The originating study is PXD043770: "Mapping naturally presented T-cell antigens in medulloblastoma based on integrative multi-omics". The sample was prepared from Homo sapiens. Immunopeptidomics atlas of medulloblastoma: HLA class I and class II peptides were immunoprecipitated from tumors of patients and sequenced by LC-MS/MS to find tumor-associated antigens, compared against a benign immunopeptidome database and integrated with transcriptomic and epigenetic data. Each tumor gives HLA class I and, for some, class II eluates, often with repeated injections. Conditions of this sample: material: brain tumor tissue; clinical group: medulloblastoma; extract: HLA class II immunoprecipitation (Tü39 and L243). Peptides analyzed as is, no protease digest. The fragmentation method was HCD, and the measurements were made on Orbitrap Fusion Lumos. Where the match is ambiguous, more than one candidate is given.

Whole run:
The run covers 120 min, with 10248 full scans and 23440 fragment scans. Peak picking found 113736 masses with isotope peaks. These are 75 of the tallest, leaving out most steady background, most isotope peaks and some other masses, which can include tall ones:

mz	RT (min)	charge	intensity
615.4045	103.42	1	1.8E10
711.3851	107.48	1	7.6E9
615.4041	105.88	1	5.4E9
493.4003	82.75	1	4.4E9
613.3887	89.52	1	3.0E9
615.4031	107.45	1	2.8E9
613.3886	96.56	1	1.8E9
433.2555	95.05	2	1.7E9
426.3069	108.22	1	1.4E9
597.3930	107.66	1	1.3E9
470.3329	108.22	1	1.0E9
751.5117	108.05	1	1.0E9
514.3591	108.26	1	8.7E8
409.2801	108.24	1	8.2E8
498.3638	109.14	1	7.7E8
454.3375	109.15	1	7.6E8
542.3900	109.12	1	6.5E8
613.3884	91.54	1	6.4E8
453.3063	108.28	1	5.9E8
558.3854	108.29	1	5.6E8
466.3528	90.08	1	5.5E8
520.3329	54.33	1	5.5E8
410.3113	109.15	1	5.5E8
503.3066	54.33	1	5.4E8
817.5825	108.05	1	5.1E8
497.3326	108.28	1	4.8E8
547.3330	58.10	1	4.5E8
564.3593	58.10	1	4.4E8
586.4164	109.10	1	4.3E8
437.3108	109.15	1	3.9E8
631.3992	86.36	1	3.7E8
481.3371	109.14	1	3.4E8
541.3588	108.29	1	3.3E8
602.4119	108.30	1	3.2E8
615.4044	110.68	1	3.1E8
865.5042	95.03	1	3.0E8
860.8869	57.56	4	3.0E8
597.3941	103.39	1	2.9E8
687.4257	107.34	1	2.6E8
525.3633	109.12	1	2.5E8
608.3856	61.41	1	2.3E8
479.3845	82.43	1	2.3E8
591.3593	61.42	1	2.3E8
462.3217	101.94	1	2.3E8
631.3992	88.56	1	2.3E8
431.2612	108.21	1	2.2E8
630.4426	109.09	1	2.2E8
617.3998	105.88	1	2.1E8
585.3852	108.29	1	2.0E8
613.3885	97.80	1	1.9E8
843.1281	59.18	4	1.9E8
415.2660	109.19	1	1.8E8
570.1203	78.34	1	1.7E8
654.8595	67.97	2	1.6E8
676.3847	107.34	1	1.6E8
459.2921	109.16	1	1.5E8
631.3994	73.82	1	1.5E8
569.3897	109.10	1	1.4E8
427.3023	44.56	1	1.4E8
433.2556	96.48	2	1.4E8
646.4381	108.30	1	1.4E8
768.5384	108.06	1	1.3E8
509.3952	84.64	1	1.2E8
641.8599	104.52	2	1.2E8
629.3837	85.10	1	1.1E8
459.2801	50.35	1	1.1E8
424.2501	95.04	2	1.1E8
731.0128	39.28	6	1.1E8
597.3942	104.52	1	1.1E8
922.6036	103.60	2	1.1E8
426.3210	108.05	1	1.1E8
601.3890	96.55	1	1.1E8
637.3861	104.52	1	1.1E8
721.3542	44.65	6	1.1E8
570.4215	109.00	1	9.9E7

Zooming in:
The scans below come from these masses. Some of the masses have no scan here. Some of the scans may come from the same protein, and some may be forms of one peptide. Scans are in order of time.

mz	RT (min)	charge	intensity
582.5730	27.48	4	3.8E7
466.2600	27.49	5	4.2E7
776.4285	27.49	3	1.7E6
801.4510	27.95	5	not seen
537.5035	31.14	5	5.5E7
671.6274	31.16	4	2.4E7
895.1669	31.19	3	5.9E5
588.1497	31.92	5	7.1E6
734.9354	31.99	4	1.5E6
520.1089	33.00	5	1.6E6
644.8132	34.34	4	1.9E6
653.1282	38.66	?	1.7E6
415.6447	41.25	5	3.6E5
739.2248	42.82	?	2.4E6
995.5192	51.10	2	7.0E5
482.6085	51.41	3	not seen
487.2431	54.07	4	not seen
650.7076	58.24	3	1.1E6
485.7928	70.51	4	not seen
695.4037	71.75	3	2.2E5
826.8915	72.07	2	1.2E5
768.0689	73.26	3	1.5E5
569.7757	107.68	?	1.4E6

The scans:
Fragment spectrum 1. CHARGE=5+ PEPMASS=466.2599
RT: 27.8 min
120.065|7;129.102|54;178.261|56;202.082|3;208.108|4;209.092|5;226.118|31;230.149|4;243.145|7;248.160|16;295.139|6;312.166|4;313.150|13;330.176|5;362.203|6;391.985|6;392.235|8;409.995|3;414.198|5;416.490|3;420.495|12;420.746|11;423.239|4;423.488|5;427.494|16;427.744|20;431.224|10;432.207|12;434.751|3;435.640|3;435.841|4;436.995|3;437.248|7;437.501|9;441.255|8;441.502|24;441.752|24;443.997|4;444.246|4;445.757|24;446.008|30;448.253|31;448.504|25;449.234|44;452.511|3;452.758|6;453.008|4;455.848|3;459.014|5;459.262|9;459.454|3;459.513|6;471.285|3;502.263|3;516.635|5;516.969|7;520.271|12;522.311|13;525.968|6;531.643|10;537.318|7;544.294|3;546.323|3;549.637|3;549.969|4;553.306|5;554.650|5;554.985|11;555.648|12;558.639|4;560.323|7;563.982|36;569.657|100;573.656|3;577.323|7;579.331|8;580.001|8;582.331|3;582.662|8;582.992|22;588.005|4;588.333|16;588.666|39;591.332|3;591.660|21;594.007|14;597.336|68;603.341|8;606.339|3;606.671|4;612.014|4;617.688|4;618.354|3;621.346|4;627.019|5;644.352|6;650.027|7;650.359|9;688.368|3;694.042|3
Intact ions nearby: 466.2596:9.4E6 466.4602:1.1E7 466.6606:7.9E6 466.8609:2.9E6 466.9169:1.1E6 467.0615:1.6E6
First choice: VQRLTYRRRLSYNTASNKT, firm, 99%
Protein: Large ribosomal subunit protein eL34 (RPL34, P49207)
Explained peaks: 569.657 b(13)(3+) | 449.234 y(4) | 248.160 y(2) | 520.271 y(5) | 432.207 y(4)-17 | 531.643 b(12)(3+) | 431.224 y(4)-18 | 603.341 b(14)(3+) | 537.318 b(8)(2+) | 120.065 y(1) | 577.323 internal TYRR | 362.203 y(3) | 627.019 b(15)(3+) | 330.176 internal SNK | 312.166 internal SNK-18 | 230.149 y(2)-18 | 502.263 y(5)-18 | 694.042 b(17)(3+)

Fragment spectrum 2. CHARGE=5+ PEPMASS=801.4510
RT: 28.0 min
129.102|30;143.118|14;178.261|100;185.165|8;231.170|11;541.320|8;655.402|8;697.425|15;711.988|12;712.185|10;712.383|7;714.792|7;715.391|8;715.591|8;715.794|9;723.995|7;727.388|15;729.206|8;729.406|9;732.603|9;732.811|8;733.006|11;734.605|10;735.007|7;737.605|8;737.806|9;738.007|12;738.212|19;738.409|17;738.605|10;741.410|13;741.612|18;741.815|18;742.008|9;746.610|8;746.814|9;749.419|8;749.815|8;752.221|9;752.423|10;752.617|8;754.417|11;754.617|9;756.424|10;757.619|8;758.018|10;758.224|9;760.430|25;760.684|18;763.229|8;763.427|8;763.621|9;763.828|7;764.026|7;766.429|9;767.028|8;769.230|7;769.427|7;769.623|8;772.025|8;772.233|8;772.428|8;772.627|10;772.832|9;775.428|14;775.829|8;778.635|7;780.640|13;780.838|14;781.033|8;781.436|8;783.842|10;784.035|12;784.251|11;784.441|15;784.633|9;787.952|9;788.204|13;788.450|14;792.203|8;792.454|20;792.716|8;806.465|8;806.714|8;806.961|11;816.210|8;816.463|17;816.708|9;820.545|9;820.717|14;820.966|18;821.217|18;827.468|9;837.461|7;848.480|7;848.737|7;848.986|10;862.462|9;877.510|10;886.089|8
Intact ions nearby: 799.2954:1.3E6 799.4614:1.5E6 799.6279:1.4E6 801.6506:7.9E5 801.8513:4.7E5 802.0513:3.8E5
First choice: unidentified

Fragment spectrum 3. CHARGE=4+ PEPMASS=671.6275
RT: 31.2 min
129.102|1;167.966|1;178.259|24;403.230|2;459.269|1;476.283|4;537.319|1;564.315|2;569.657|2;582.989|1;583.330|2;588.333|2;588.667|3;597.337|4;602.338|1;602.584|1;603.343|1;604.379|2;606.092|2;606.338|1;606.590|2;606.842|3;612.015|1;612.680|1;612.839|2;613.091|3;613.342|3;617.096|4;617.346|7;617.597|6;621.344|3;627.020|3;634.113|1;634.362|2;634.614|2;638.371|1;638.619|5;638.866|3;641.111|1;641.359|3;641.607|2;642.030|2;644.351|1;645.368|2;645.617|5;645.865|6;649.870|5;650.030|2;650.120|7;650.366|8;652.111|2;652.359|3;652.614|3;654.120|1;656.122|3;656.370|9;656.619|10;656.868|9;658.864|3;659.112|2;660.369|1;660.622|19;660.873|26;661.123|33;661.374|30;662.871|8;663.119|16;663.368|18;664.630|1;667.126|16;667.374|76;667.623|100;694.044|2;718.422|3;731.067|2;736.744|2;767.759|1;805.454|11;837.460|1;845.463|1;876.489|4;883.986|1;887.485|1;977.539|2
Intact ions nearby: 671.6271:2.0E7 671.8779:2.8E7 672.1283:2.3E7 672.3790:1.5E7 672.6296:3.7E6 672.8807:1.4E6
Against scan 1, the neutral mass is about 356.22 Da heavier. Recurring here: scan 1's b(8)(2+), b(13)(3+), b(14)(3+), b(15)(3+) and b(17)(3+). Shifted by that mass: that scan's y(1) to 476.283 (y(4) here), y(2) to 604.379 (y(5) here), y(3) to 718.422 (y(6) here), y(4) to 805.454 (y(7) here), y(5) to 876.489 (y(8) here).
First choice: VQRLTYRRRLSYNTASNKTRLS, good, 90%
Protein: Large ribosomal subunit protein eL34 (RPL34, P49207)
Explained peaks: 667.623 p-17(4+) 13C | 667.374 p-17(4+) | 667.126 p-18(4+) | 805.454 y(7) | 476.283 y(4) | 876.489 y(8) | 627.020 b(15)(3+) | 718.422 y(6) | 604.379 y(5) | 736.744 b(18)(3+) | 403.230 y(7)(2+) | 694.044 b(17)(3+) | 569.657 b(13)(3+) | 977.539 y(9) | 883.986 y(15)(2+) | 459.269 b(7)(2+) | 603.343 b(14)(3+) | 537.319 b(8)(2+) | 845.463 b(13)-17(2+)

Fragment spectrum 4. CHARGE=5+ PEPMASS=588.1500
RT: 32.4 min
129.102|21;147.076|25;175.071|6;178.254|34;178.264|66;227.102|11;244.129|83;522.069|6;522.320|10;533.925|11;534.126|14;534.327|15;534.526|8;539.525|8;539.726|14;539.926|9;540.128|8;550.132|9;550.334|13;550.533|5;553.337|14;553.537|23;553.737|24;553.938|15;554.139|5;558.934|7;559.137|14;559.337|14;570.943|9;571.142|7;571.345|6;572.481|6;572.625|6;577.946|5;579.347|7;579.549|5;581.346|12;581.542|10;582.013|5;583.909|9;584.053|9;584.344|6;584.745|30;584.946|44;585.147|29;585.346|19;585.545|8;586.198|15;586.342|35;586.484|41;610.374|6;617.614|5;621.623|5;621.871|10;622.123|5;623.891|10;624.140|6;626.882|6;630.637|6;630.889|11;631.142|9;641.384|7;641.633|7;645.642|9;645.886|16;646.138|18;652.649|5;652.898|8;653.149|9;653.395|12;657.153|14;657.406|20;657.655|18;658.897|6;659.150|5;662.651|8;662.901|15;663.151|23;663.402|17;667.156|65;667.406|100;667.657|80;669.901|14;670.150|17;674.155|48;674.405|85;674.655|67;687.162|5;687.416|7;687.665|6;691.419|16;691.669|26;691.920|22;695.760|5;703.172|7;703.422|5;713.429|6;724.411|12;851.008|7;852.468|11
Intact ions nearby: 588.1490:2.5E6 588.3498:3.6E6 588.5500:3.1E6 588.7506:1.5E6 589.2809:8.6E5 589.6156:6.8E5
First choice: SSHKTFRIKRFLAKKQKQNRPIPQ, good, 90%
Protein: Large ribosomal subunit protein eL39 (RPL39, P62891)
Explained peaks: 244.129 y(2) | 584.946 p-17(5+) 13C | 584.745 p-17(5+) | 585.147 p-17(5+) 13C2 | 147.076 y(1) | 553.737 y(22)(5+) 13C2 | 553.537 y(22)(5+) 13C | 585.346 p-17(5+) 13C3 | 553.938 y(22)(5+) 13C3 | 553.337 y(22)(5+) | 724.411 y(6) | 852.468 y(7) | 227.102 y(2)-17 | 851.008 b(14)(2+) | 175.071 b(2) | 695.760 b(17)(3+)

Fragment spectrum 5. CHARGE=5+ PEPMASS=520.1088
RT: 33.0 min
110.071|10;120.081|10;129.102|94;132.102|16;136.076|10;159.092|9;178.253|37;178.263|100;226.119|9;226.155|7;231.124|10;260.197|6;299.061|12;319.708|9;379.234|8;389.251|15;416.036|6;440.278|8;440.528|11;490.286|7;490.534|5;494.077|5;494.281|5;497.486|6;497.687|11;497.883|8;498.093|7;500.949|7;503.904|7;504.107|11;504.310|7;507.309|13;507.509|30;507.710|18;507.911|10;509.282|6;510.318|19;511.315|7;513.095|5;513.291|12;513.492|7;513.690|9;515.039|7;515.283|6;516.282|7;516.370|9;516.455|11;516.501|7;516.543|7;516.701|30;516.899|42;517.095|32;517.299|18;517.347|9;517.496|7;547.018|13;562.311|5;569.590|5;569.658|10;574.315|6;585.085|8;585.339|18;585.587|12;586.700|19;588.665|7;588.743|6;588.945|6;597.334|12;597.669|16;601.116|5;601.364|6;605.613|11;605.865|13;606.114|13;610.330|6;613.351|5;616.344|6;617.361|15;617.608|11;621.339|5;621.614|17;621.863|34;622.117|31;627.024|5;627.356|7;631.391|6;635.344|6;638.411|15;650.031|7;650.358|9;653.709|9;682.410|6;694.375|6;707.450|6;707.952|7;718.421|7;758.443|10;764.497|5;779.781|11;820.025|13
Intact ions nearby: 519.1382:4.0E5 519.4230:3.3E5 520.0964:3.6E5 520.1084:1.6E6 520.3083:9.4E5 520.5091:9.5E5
First choice: ARGPKKHLKRVAAPKHWM(ox)LDKL, good, 90%
Protein: Small ribosomal subunit protein eS4, X isoform (RPS4X, P62701) (or a close relative)
Explained peaks: 516.899 p-17(5+) 13C | 517.095 p-17(5+) 13C2 | 516.701 p-17(5+) | 507.509 p-64(5+) 13C | 510.318 b(5) | 507.710 p-64(5+) 13C2 | 517.299 p-17(5+) 13C3 | 132.102 y(1) | 638.411 b(6) | 507.309 p-64(5+) | 820.025 b(15)(2+) | 547.018 b(15)(3+) | 779.781 b(20)(3+) | 507.911 p-64(5+) 13C3 | 110.071 imm H | 758.443 b(7)-17 | 319.708 b(6)(2+) | 159.092 imm W | 653.709 y(16)(3+) | 379.234 b(7)-18(2+) | 707.952 b(13)(2+) 13C | 635.344 y(5) | 707.450 b(13)(2+) | 260.197 y(2)

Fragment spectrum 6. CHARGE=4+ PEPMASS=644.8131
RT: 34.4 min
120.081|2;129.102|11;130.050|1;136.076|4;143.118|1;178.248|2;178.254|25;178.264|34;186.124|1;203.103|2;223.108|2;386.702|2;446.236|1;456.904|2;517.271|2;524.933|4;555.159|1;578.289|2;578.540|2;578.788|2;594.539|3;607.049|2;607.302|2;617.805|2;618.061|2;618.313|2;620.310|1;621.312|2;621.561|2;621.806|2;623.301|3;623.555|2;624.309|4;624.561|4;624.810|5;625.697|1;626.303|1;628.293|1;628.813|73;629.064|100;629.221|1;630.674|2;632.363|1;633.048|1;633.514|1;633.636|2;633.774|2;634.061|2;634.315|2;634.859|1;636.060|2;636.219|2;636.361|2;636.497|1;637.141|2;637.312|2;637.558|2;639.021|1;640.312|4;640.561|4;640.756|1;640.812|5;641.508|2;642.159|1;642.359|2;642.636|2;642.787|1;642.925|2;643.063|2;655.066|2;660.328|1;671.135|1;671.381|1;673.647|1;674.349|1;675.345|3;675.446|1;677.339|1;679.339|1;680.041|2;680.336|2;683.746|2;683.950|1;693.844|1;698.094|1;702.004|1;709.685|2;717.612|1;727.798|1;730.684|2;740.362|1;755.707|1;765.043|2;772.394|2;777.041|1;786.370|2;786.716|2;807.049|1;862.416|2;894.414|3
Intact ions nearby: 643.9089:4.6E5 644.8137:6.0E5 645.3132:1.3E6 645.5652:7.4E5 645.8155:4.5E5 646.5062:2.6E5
First choice: (ac)-STRSVSSSSYRRM(ox)FGGPGTASRPS, good, 90%
Protein: Vimentin (VIM, P08670)
Explained peaks: 629.064 p-64(4+) 13C | 628.813 p-64(4+) | 640.812 p-17(4+) 13C | 640.561 p-17(4+) | 640.312 p-18(4+) | 136.076 imm Y | 675.345 y(7) | 894.414 b(16)-17(2+) | 203.103 y(2) | 120.081 imm F | 517.271 y(5) | 618.313 y(6) | 386.702 y(8)(2+) | 772.394 y(8) | 730.684 y(21)(3+) | 660.328 b(6) | 446.236 y(4) | 130.050 b(1)

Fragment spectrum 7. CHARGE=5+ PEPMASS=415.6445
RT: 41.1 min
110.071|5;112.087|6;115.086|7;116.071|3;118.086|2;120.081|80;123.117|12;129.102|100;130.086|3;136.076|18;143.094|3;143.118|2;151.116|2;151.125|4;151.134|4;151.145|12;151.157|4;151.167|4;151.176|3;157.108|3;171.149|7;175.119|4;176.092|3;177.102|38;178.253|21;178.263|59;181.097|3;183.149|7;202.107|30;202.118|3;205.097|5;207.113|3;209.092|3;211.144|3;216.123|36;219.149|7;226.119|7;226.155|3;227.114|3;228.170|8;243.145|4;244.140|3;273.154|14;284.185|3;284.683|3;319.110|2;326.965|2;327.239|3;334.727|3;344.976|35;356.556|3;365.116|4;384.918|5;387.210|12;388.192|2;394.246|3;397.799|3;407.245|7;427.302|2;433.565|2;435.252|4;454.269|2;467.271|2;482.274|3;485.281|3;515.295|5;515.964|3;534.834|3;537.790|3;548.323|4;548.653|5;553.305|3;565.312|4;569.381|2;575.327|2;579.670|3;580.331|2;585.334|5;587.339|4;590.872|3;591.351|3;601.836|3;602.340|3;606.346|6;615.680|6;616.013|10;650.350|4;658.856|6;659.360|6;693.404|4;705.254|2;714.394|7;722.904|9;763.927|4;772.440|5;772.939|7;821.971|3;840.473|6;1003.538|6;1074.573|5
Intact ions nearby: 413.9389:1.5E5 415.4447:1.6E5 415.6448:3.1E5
First choice: GFVKVVKNKAYFKRYQV, firm, 99%
Protein: Large ribosomal subunit protein uL18 (RPL5, P46777)
Explained peaks: 120.081 imm F | 177.102 a(2) | 136.076 imm Y | 722.904 y(11)(2+) | 714.394 y(11)-17(2+) | 772.939 y(12)(2+) 13C | 1003.538 y(7) | 840.473 y(6) | 659.360 y(10)(2+) 13C | 112.087 imm R-17 | 658.856 y(10)(2+) | 772.440 y(12)(2+) | 515.295 y(12)(3+) | 205.097 b(2) | 1074.573 y(8) | 548.653 y(13)(3+) 13C | 565.312 y(4) | 763.927 y(12)-17(2+) | 693.404 y(5) | 650.350 y(10)-17(2+) | 548.323 y(13)(3+) | 327.239 internal VKV | 537.790 y(8)(2+) | 602.340 y(9)(2+) 13C | 821.971 y(13)(2+) | 601.836 y(9)(2+) | 482.274 y(11)(3+) | 118.086 y(1)

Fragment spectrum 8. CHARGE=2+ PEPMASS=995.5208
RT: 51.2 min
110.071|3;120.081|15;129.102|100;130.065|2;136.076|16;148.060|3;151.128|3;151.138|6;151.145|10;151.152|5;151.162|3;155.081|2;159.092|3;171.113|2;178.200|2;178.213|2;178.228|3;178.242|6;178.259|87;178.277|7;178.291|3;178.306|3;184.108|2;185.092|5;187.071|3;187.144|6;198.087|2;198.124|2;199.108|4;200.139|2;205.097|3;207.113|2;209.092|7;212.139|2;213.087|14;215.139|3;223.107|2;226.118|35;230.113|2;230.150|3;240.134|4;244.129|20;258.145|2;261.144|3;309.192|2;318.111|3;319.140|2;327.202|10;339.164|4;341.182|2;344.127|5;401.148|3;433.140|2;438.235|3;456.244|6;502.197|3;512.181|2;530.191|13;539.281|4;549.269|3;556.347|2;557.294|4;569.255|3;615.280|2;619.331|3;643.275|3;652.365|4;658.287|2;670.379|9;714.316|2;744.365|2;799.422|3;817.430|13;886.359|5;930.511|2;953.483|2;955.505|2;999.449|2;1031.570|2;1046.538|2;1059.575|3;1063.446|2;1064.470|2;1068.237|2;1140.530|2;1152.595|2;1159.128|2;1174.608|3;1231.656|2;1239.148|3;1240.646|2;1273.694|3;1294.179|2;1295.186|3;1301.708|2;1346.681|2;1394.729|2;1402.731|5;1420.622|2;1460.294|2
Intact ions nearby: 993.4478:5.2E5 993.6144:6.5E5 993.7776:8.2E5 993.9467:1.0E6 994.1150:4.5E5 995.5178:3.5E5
First choice: KTETQEKNTLPTKETIE, good, 90%
Protein: Thymosin beta-10 (TMSB10, P63313)
Explained peaks: 817.430 y(7) | 1402.731 y(12) | 799.422 y(7)-18 | 230.150 b(2) | 619.331 y(5) | 261.144 y(2) | 1273.694 y(11) | 148.060 y(1) | 930.511 y(8) | 341.182 b(3)-18 | 212.139 b(2)-18 | 1031.570 y(9)

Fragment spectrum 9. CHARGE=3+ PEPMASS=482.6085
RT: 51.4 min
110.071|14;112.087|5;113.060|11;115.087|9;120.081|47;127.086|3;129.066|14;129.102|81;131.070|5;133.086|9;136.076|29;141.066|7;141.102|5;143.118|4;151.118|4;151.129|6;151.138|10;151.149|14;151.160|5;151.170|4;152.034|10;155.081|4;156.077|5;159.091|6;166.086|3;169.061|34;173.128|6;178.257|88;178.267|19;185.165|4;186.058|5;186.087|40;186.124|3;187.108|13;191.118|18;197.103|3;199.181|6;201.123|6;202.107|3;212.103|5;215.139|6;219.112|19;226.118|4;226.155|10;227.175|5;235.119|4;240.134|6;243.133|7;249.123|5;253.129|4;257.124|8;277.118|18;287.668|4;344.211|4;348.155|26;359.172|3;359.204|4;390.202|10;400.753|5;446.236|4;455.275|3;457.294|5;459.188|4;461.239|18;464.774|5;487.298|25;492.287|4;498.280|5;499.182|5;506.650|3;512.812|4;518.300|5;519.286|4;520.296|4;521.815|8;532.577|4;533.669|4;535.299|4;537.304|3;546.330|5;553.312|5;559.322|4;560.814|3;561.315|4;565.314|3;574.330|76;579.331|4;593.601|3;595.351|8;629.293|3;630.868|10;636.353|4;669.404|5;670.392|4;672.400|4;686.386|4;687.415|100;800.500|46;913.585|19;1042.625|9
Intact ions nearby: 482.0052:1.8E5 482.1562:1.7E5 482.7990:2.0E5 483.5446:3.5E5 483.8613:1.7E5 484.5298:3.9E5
First choice: GQAFELILSPRSK, firm, 99%
Protein: Stathmin (STMN1, P16949)
Explained peaks: 687.415 y(6) | 129.102 y(1)-18 | 574.330 y(5) | 120.081 imm F | 800.500 y(7) | 186.087 b(2) | 169.061 b(2)-17 | 348.155 internal AFE | 487.298 y(4) | 219.112 internal AF | 913.585 y(8) | 277.118 internal FE | 461.239 internal AFEL | 191.118 internal AF-28 | 630.868 y(11)(2+) | 390.202 internal FEL | 1042.625 y(9) | 521.815 y(9)(2+) | 257.124 b(3) | 595.351 y(10)(2+) | 243.133 internal EL | 215.139 internal EL-28 | 173.128 internal LS-28 | 199.181 internal LI-28 | 201.123 internal LS | 249.123 internal FE-28 | 227.175 internal LI | 112.087 imm R-17 | 400.753 y(7)(2+) | 457.294 y(8)(2+) | 669.404 y(6)-18 | 686.386 y(12)-17(2+) | 512.812 y(9)-18(2+) | 670.392 y(6)-17 | 344.211 y(6)(2+) | 287.668 y(5)(2+) | 629.293 b(6)-17

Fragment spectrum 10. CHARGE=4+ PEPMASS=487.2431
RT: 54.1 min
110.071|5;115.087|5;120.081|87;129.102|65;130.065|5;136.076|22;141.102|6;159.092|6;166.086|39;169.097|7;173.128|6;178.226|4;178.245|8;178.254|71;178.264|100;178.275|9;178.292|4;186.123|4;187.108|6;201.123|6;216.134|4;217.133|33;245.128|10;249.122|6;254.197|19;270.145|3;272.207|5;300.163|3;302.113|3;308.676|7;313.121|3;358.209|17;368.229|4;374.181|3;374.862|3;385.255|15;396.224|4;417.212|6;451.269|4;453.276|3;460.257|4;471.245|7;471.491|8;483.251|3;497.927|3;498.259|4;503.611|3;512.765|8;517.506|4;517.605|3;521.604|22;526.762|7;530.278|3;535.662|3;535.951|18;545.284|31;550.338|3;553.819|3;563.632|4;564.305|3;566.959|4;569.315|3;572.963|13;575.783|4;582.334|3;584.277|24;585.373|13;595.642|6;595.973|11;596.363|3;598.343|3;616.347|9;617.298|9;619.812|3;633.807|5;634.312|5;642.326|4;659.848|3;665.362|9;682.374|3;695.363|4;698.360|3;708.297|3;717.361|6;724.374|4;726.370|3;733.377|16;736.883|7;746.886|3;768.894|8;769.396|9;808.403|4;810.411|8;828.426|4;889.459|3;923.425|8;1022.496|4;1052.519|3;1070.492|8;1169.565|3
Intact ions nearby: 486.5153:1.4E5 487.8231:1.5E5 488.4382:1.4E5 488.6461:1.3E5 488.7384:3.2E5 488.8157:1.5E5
First choice: PFSKKDWYDVKAPAM(ox)F, firm, 99%
Protein: Small ribosomal subunit protein eS1 (RPS3A, P61247)
Explained peaks: 120.081 imm F | 166.086 y(1) | 217.133 a(2) | 545.284 b(14)(3+) | 584.277 b(9)(2+) | 521.604 b(13)(3+) | 136.076 imm Y | 733.377 b(12)(2+) | 245.128 b(2) | 616.347 y(6)-64 | 471.245 p-64(4+) | 526.762 b(8)(2+) | 417.212 y(4)-64 | 159.092 imm W | 249.122 y(2)-64 | 634.312 b(10)(2+) 13C | 633.807 b(10)(2+) | 368.229 internal KAPA | 724.374 b(12)-18(2+) | 460.257 b(4) | 1052.519 b(8) | 313.121 y(2) | 889.459 b(7)

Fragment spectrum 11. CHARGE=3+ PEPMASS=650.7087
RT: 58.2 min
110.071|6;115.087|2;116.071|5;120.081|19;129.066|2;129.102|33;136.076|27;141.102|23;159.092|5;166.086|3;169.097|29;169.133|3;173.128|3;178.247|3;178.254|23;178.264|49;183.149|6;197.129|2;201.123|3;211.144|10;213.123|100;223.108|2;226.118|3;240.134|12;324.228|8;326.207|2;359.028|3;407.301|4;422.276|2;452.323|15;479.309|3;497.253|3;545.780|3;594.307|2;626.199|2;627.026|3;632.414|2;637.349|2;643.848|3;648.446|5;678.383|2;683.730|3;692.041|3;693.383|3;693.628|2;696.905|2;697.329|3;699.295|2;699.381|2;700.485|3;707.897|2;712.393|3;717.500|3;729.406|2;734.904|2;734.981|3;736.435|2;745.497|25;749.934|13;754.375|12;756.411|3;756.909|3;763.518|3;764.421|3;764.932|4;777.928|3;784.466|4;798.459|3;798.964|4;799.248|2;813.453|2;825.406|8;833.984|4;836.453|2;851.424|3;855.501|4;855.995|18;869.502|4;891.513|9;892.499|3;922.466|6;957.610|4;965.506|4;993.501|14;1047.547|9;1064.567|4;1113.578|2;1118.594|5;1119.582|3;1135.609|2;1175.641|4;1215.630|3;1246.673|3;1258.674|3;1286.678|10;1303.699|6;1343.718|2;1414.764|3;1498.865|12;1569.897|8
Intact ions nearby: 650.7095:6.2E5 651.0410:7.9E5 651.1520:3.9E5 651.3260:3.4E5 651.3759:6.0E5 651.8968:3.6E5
First choice: APAPEERIEPPVKPLLPP, firm, 99%
Protein: Adipocyte enhancer-binding protein 1 (AEBP1, Q8IUX7)
Explained peaks: 213.123 y(2) | 169.097 b(2) | 141.102 a(2) | 855.995 y(15)(2+) | 452.323 internal KPLL | 993.501 b(9) | 754.375 internal PEERIE | 240.134 b(3) | 1286.678 b(12) | 891.513 y(16)(2+) | 324.228 internal PLL | 116.071 y(1) | 648.446 internal PVKPLL | 798.964 y(14)-17(2+) | 965.506 a(9) | 869.502 b(16)(2+) | 957.610 y(9) | 1258.674 a(12) | 756.909 b(14)(2+) 13C | 798.459 y(14)-18(2+) | 479.309 y(9)(2+) | 763.518 y(7) | 545.780 b(10)(2+) | 643.848 b(12)(2+) | 627.026 y(17)(3+) | 497.253 b(9)(2+) | 1414.764 b(13) | 756.411 b(14)(2+) | 594.307 b(11)(2+) | 422.276 y(8)-17(2+) | 699.381 b(13)-17(2+) | 326.207 y(3) | 707.897 b(13)(2+) | 632.414 internal PPVKPL

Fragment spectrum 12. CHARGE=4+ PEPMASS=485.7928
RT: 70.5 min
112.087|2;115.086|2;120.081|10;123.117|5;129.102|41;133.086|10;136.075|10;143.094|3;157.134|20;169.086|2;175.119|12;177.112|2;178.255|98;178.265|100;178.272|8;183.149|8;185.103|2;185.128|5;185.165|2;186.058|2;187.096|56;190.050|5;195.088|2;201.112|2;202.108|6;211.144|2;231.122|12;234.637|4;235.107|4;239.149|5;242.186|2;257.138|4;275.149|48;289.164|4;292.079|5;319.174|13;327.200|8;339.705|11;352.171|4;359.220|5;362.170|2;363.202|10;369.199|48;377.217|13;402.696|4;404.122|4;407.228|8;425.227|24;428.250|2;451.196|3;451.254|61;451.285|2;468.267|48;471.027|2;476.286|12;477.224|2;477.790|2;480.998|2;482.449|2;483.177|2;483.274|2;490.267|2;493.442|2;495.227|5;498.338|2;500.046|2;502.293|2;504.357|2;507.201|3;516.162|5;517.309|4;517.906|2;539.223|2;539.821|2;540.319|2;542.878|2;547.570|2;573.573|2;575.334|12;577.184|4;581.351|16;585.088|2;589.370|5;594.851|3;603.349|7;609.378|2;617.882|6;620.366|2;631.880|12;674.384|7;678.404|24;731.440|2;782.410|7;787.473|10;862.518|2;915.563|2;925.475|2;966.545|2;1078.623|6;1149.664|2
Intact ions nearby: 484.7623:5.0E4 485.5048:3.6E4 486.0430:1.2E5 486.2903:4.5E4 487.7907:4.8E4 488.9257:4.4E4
First choice: AIKDFVLKYALPLVGHR, firm, 99%
Protein: Protein disulfide-isomerase A4 (PDIA4, P13667)
Explained peaks: 369.199 y(3) | 468.267 y(4) | 678.404 y(6) | 157.134 a(2) | 581.351 y(5) | 631.880 b(11)(2+) | 476.286 internal LKYA | 575.334 b(10)(2+) | 175.119 y(1) | 339.705 y(6)(2+) | 136.075 imm Y | 120.081 imm F | 787.473 b(7) | 363.202 internal KYA | 674.384 b(6) | 1078.623 b(9) | 185.128 b(2) | 234.637 y(4)(2+) | 352.171 y(3)-17 | 490.267 internal KDFV | 1149.664 b(10) | 362.170 internal DFV | 185.103 y(3)(2+) | 862.518 y(8) | 428.250 b(4) | 540.319 b(9)(2+) 13C | 915.563 b(8) | 539.821 b(9)(2+) | 112.087 imm R-17

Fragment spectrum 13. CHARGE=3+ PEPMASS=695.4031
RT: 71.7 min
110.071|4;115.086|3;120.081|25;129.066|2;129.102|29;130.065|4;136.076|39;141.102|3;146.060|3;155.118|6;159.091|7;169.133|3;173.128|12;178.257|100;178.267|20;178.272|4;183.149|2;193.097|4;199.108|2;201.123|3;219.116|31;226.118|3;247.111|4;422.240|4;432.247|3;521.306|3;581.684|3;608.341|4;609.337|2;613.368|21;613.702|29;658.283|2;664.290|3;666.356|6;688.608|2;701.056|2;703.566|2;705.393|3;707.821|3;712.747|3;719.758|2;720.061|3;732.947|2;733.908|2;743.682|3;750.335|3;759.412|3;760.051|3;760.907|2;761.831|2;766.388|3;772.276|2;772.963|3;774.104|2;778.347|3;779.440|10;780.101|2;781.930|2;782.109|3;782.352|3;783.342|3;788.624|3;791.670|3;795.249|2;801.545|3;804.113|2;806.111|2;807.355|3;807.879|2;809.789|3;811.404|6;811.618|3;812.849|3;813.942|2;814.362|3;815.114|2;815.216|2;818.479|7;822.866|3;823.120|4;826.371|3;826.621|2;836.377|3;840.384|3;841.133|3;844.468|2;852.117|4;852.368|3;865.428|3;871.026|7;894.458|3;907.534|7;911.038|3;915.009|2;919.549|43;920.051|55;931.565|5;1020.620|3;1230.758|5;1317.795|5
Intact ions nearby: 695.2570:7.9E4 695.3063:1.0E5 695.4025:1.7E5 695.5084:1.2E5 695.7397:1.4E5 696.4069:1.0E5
First choice: M(ox)VPPVQVSPLIKLGRYSAL, firm, 99%
Protein: ATP synthase F(0) complex subunit e, mitochondrial (ATP5ME, P56385)
Explained peaks: 920.051 y(17)(2+) 13C | 919.549 y(17)(2+) | 136.076 imm Y | 219.116 a(2) | 613.702 y(17)(3+) 13C | 613.368 y(17)(3+) | 779.440 y(7) | 871.026 y(16)(2+) | 907.534 y(8) | 666.356 y(6) | 1230.758 y(11) | 1317.795 y(12) | 608.341 internal PPVQVS | 247.111 b(2) | 422.240 internal PPVQ | 1020.620 y(9) | 911.038 y(17)-17(2+) | 521.306 internal PPVQV | 772.963 y(14)(2+) | 609.337 y(5)

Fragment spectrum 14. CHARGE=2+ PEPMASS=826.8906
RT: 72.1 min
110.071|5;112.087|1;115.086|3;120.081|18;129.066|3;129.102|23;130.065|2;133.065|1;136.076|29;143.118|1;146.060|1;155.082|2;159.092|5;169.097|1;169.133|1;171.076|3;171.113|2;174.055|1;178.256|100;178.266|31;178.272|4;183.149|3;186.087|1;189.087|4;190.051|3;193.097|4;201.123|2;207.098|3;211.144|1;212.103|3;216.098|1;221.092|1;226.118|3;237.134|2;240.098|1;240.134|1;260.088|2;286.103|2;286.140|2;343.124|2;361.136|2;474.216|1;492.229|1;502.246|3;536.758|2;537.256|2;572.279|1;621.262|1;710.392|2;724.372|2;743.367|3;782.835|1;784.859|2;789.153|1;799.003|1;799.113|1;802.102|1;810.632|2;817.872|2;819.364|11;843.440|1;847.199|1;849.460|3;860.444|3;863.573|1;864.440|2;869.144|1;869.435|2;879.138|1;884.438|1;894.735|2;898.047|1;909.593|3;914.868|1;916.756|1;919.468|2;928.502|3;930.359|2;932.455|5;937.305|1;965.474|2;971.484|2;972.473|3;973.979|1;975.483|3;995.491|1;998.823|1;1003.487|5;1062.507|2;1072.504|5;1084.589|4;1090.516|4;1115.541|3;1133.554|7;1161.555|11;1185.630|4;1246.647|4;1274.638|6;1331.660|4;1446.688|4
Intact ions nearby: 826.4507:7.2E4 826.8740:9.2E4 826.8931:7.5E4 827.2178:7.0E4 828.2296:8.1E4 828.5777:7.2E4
First choice: DRPSFSEIASALGDST, firm, 99%
Protein: Inactive tyrosine-protein kinase 7 (PTK7, Q13308)
Explained peaks: 120.081 imm F | 819.364 b(7) | 1161.555 b(11) | 1133.554 a(11) | 1274.638 b(12) | 1003.487 b(9) | 932.455 b(8) | 1072.504 b(10)-18 | 1246.647 a(12) | 1331.660 b(13) | 1446.688 b(14) | 189.087 y(2)-18 | 1090.516 b(10) | 502.246 b(9)(2+) | 207.098 y(2) | 537.256 b(10)-18(2+) 13C | 361.136 y(4)-18 | 286.140 internal LGD | 260.088 internal GDS | 536.758 b(10)-18(2+) | 492.229 y(5) | 474.216 y(5)-18 | 572.279 b(11)-18(2+) | 112.087 imm R-17

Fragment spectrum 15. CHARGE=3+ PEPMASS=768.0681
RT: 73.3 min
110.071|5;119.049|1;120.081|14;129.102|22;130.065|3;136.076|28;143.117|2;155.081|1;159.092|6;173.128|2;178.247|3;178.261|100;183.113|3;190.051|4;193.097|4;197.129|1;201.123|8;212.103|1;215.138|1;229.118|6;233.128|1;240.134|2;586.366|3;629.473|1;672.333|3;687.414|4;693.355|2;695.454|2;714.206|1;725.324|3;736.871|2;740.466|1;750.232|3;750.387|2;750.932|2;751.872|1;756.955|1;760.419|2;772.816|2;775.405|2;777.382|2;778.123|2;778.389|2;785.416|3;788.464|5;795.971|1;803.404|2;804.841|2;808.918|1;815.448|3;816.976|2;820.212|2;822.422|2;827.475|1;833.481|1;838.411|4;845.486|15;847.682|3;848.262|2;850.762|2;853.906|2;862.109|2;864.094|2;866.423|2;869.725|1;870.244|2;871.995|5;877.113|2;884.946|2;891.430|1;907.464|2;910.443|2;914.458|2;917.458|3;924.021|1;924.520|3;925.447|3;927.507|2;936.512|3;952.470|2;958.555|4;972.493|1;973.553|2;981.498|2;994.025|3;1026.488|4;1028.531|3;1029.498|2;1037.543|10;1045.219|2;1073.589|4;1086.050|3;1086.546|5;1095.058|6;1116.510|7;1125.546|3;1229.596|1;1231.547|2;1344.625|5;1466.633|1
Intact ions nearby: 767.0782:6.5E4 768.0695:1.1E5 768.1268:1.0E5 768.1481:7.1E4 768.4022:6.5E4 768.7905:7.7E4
First choice: LDSDELERTGIDLGTTGRLQL, firm, 99%
Protein: RNA-binding protein 39 (RBM39, Q14498)
Explained peaks: 845.486 y(8) | 1037.543 y(19)(2+) | 201.123 a(2) | 1116.510 b(10) | 229.118 b(2) | 1095.058 y(20)(2+) | 871.995 y(16)(2+) | 1086.546 y(20)-17(2+) | 1344.625 b(12) | 788.464 y(7) | 687.414 y(6) | 1073.589 y(10) | 958.555 y(9) | 1028.531 y(19)-18(2+) | 586.366 y(5) | 1086.050 b(20)(2+) | 815.448 y(15)(2+) | 994.025 y(18)(2+) | 936.512 y(17)(2+) | 750.932 y(14)(2+) | 927.507 y(17)-18(2+) | 1229.596 b(11) | 827.475 y(8)-18

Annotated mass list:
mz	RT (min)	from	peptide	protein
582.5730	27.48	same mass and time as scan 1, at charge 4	VQRLTYRRRLSYNTASNKT	RPL34
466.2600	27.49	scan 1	VQRLTYRRRLSYNTASNKT	RPL34
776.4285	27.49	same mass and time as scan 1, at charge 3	VQRLTYRRRLSYNTASNKT	RPL34
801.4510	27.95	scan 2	unlabelled	-
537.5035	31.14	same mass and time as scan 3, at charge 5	VQRLTYRRRLSYNTASNKTRLS	RPL34
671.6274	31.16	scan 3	VQRLTYRRRLSYNTASNKTRLS	RPL34
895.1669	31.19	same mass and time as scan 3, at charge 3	VQRLTYRRRLSYNTASNKTRLS	RPL34
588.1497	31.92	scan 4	SSHKTFRIKRFLAKKQKQNRPIPQ	RPL39
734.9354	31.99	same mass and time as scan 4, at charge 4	SSHKTFRIKRFLAKKQKQNRPIPQ	RPL39
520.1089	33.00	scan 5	ARGPKKHLKRVAAPKHWM(ox)LDKL	RPS4X (or a close relative)
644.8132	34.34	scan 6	(ac)-STRSVSSSSYRRM(ox)FGGPGTASRPS	VIM
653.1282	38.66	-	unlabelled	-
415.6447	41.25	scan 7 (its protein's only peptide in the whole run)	GFVKVVKNKAYFKRYQV	RPL5 (rests on one peptide)
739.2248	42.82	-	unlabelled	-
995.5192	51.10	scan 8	KTETQEKNTLPTKETIE	TMSB10
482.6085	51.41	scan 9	GQAFELILSPRSK	STMN1
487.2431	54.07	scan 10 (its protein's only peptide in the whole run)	PFSKKDWYDVKAPAM(ox)F	RPS3A (rests on one peptide)
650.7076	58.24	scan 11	APAPEERIEPPVKPLLPP	AEBP1
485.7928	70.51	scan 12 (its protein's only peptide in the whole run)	AIKDFVLKYALPLVGHR	PDIA4 (rests on one peptide)
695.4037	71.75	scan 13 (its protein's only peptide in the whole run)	M(ox)VPPVQVSPLIKLGRYSAL	ATP5ME (rests on one peptide)
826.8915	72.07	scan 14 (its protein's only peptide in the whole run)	DRPSFSEIASALGDST	PTK7 (rests on one peptide)
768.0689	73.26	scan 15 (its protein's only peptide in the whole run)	LDSDELERTGIDLGTTGRLQL	RBM39 (rests on one peptide)
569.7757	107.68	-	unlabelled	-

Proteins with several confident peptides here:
- Scans 1 and 3: 2 peptides of Large ribosomal subunit protein eL34 (RPL34, P49207). These scans cover residues 2-23 of its 117 residues.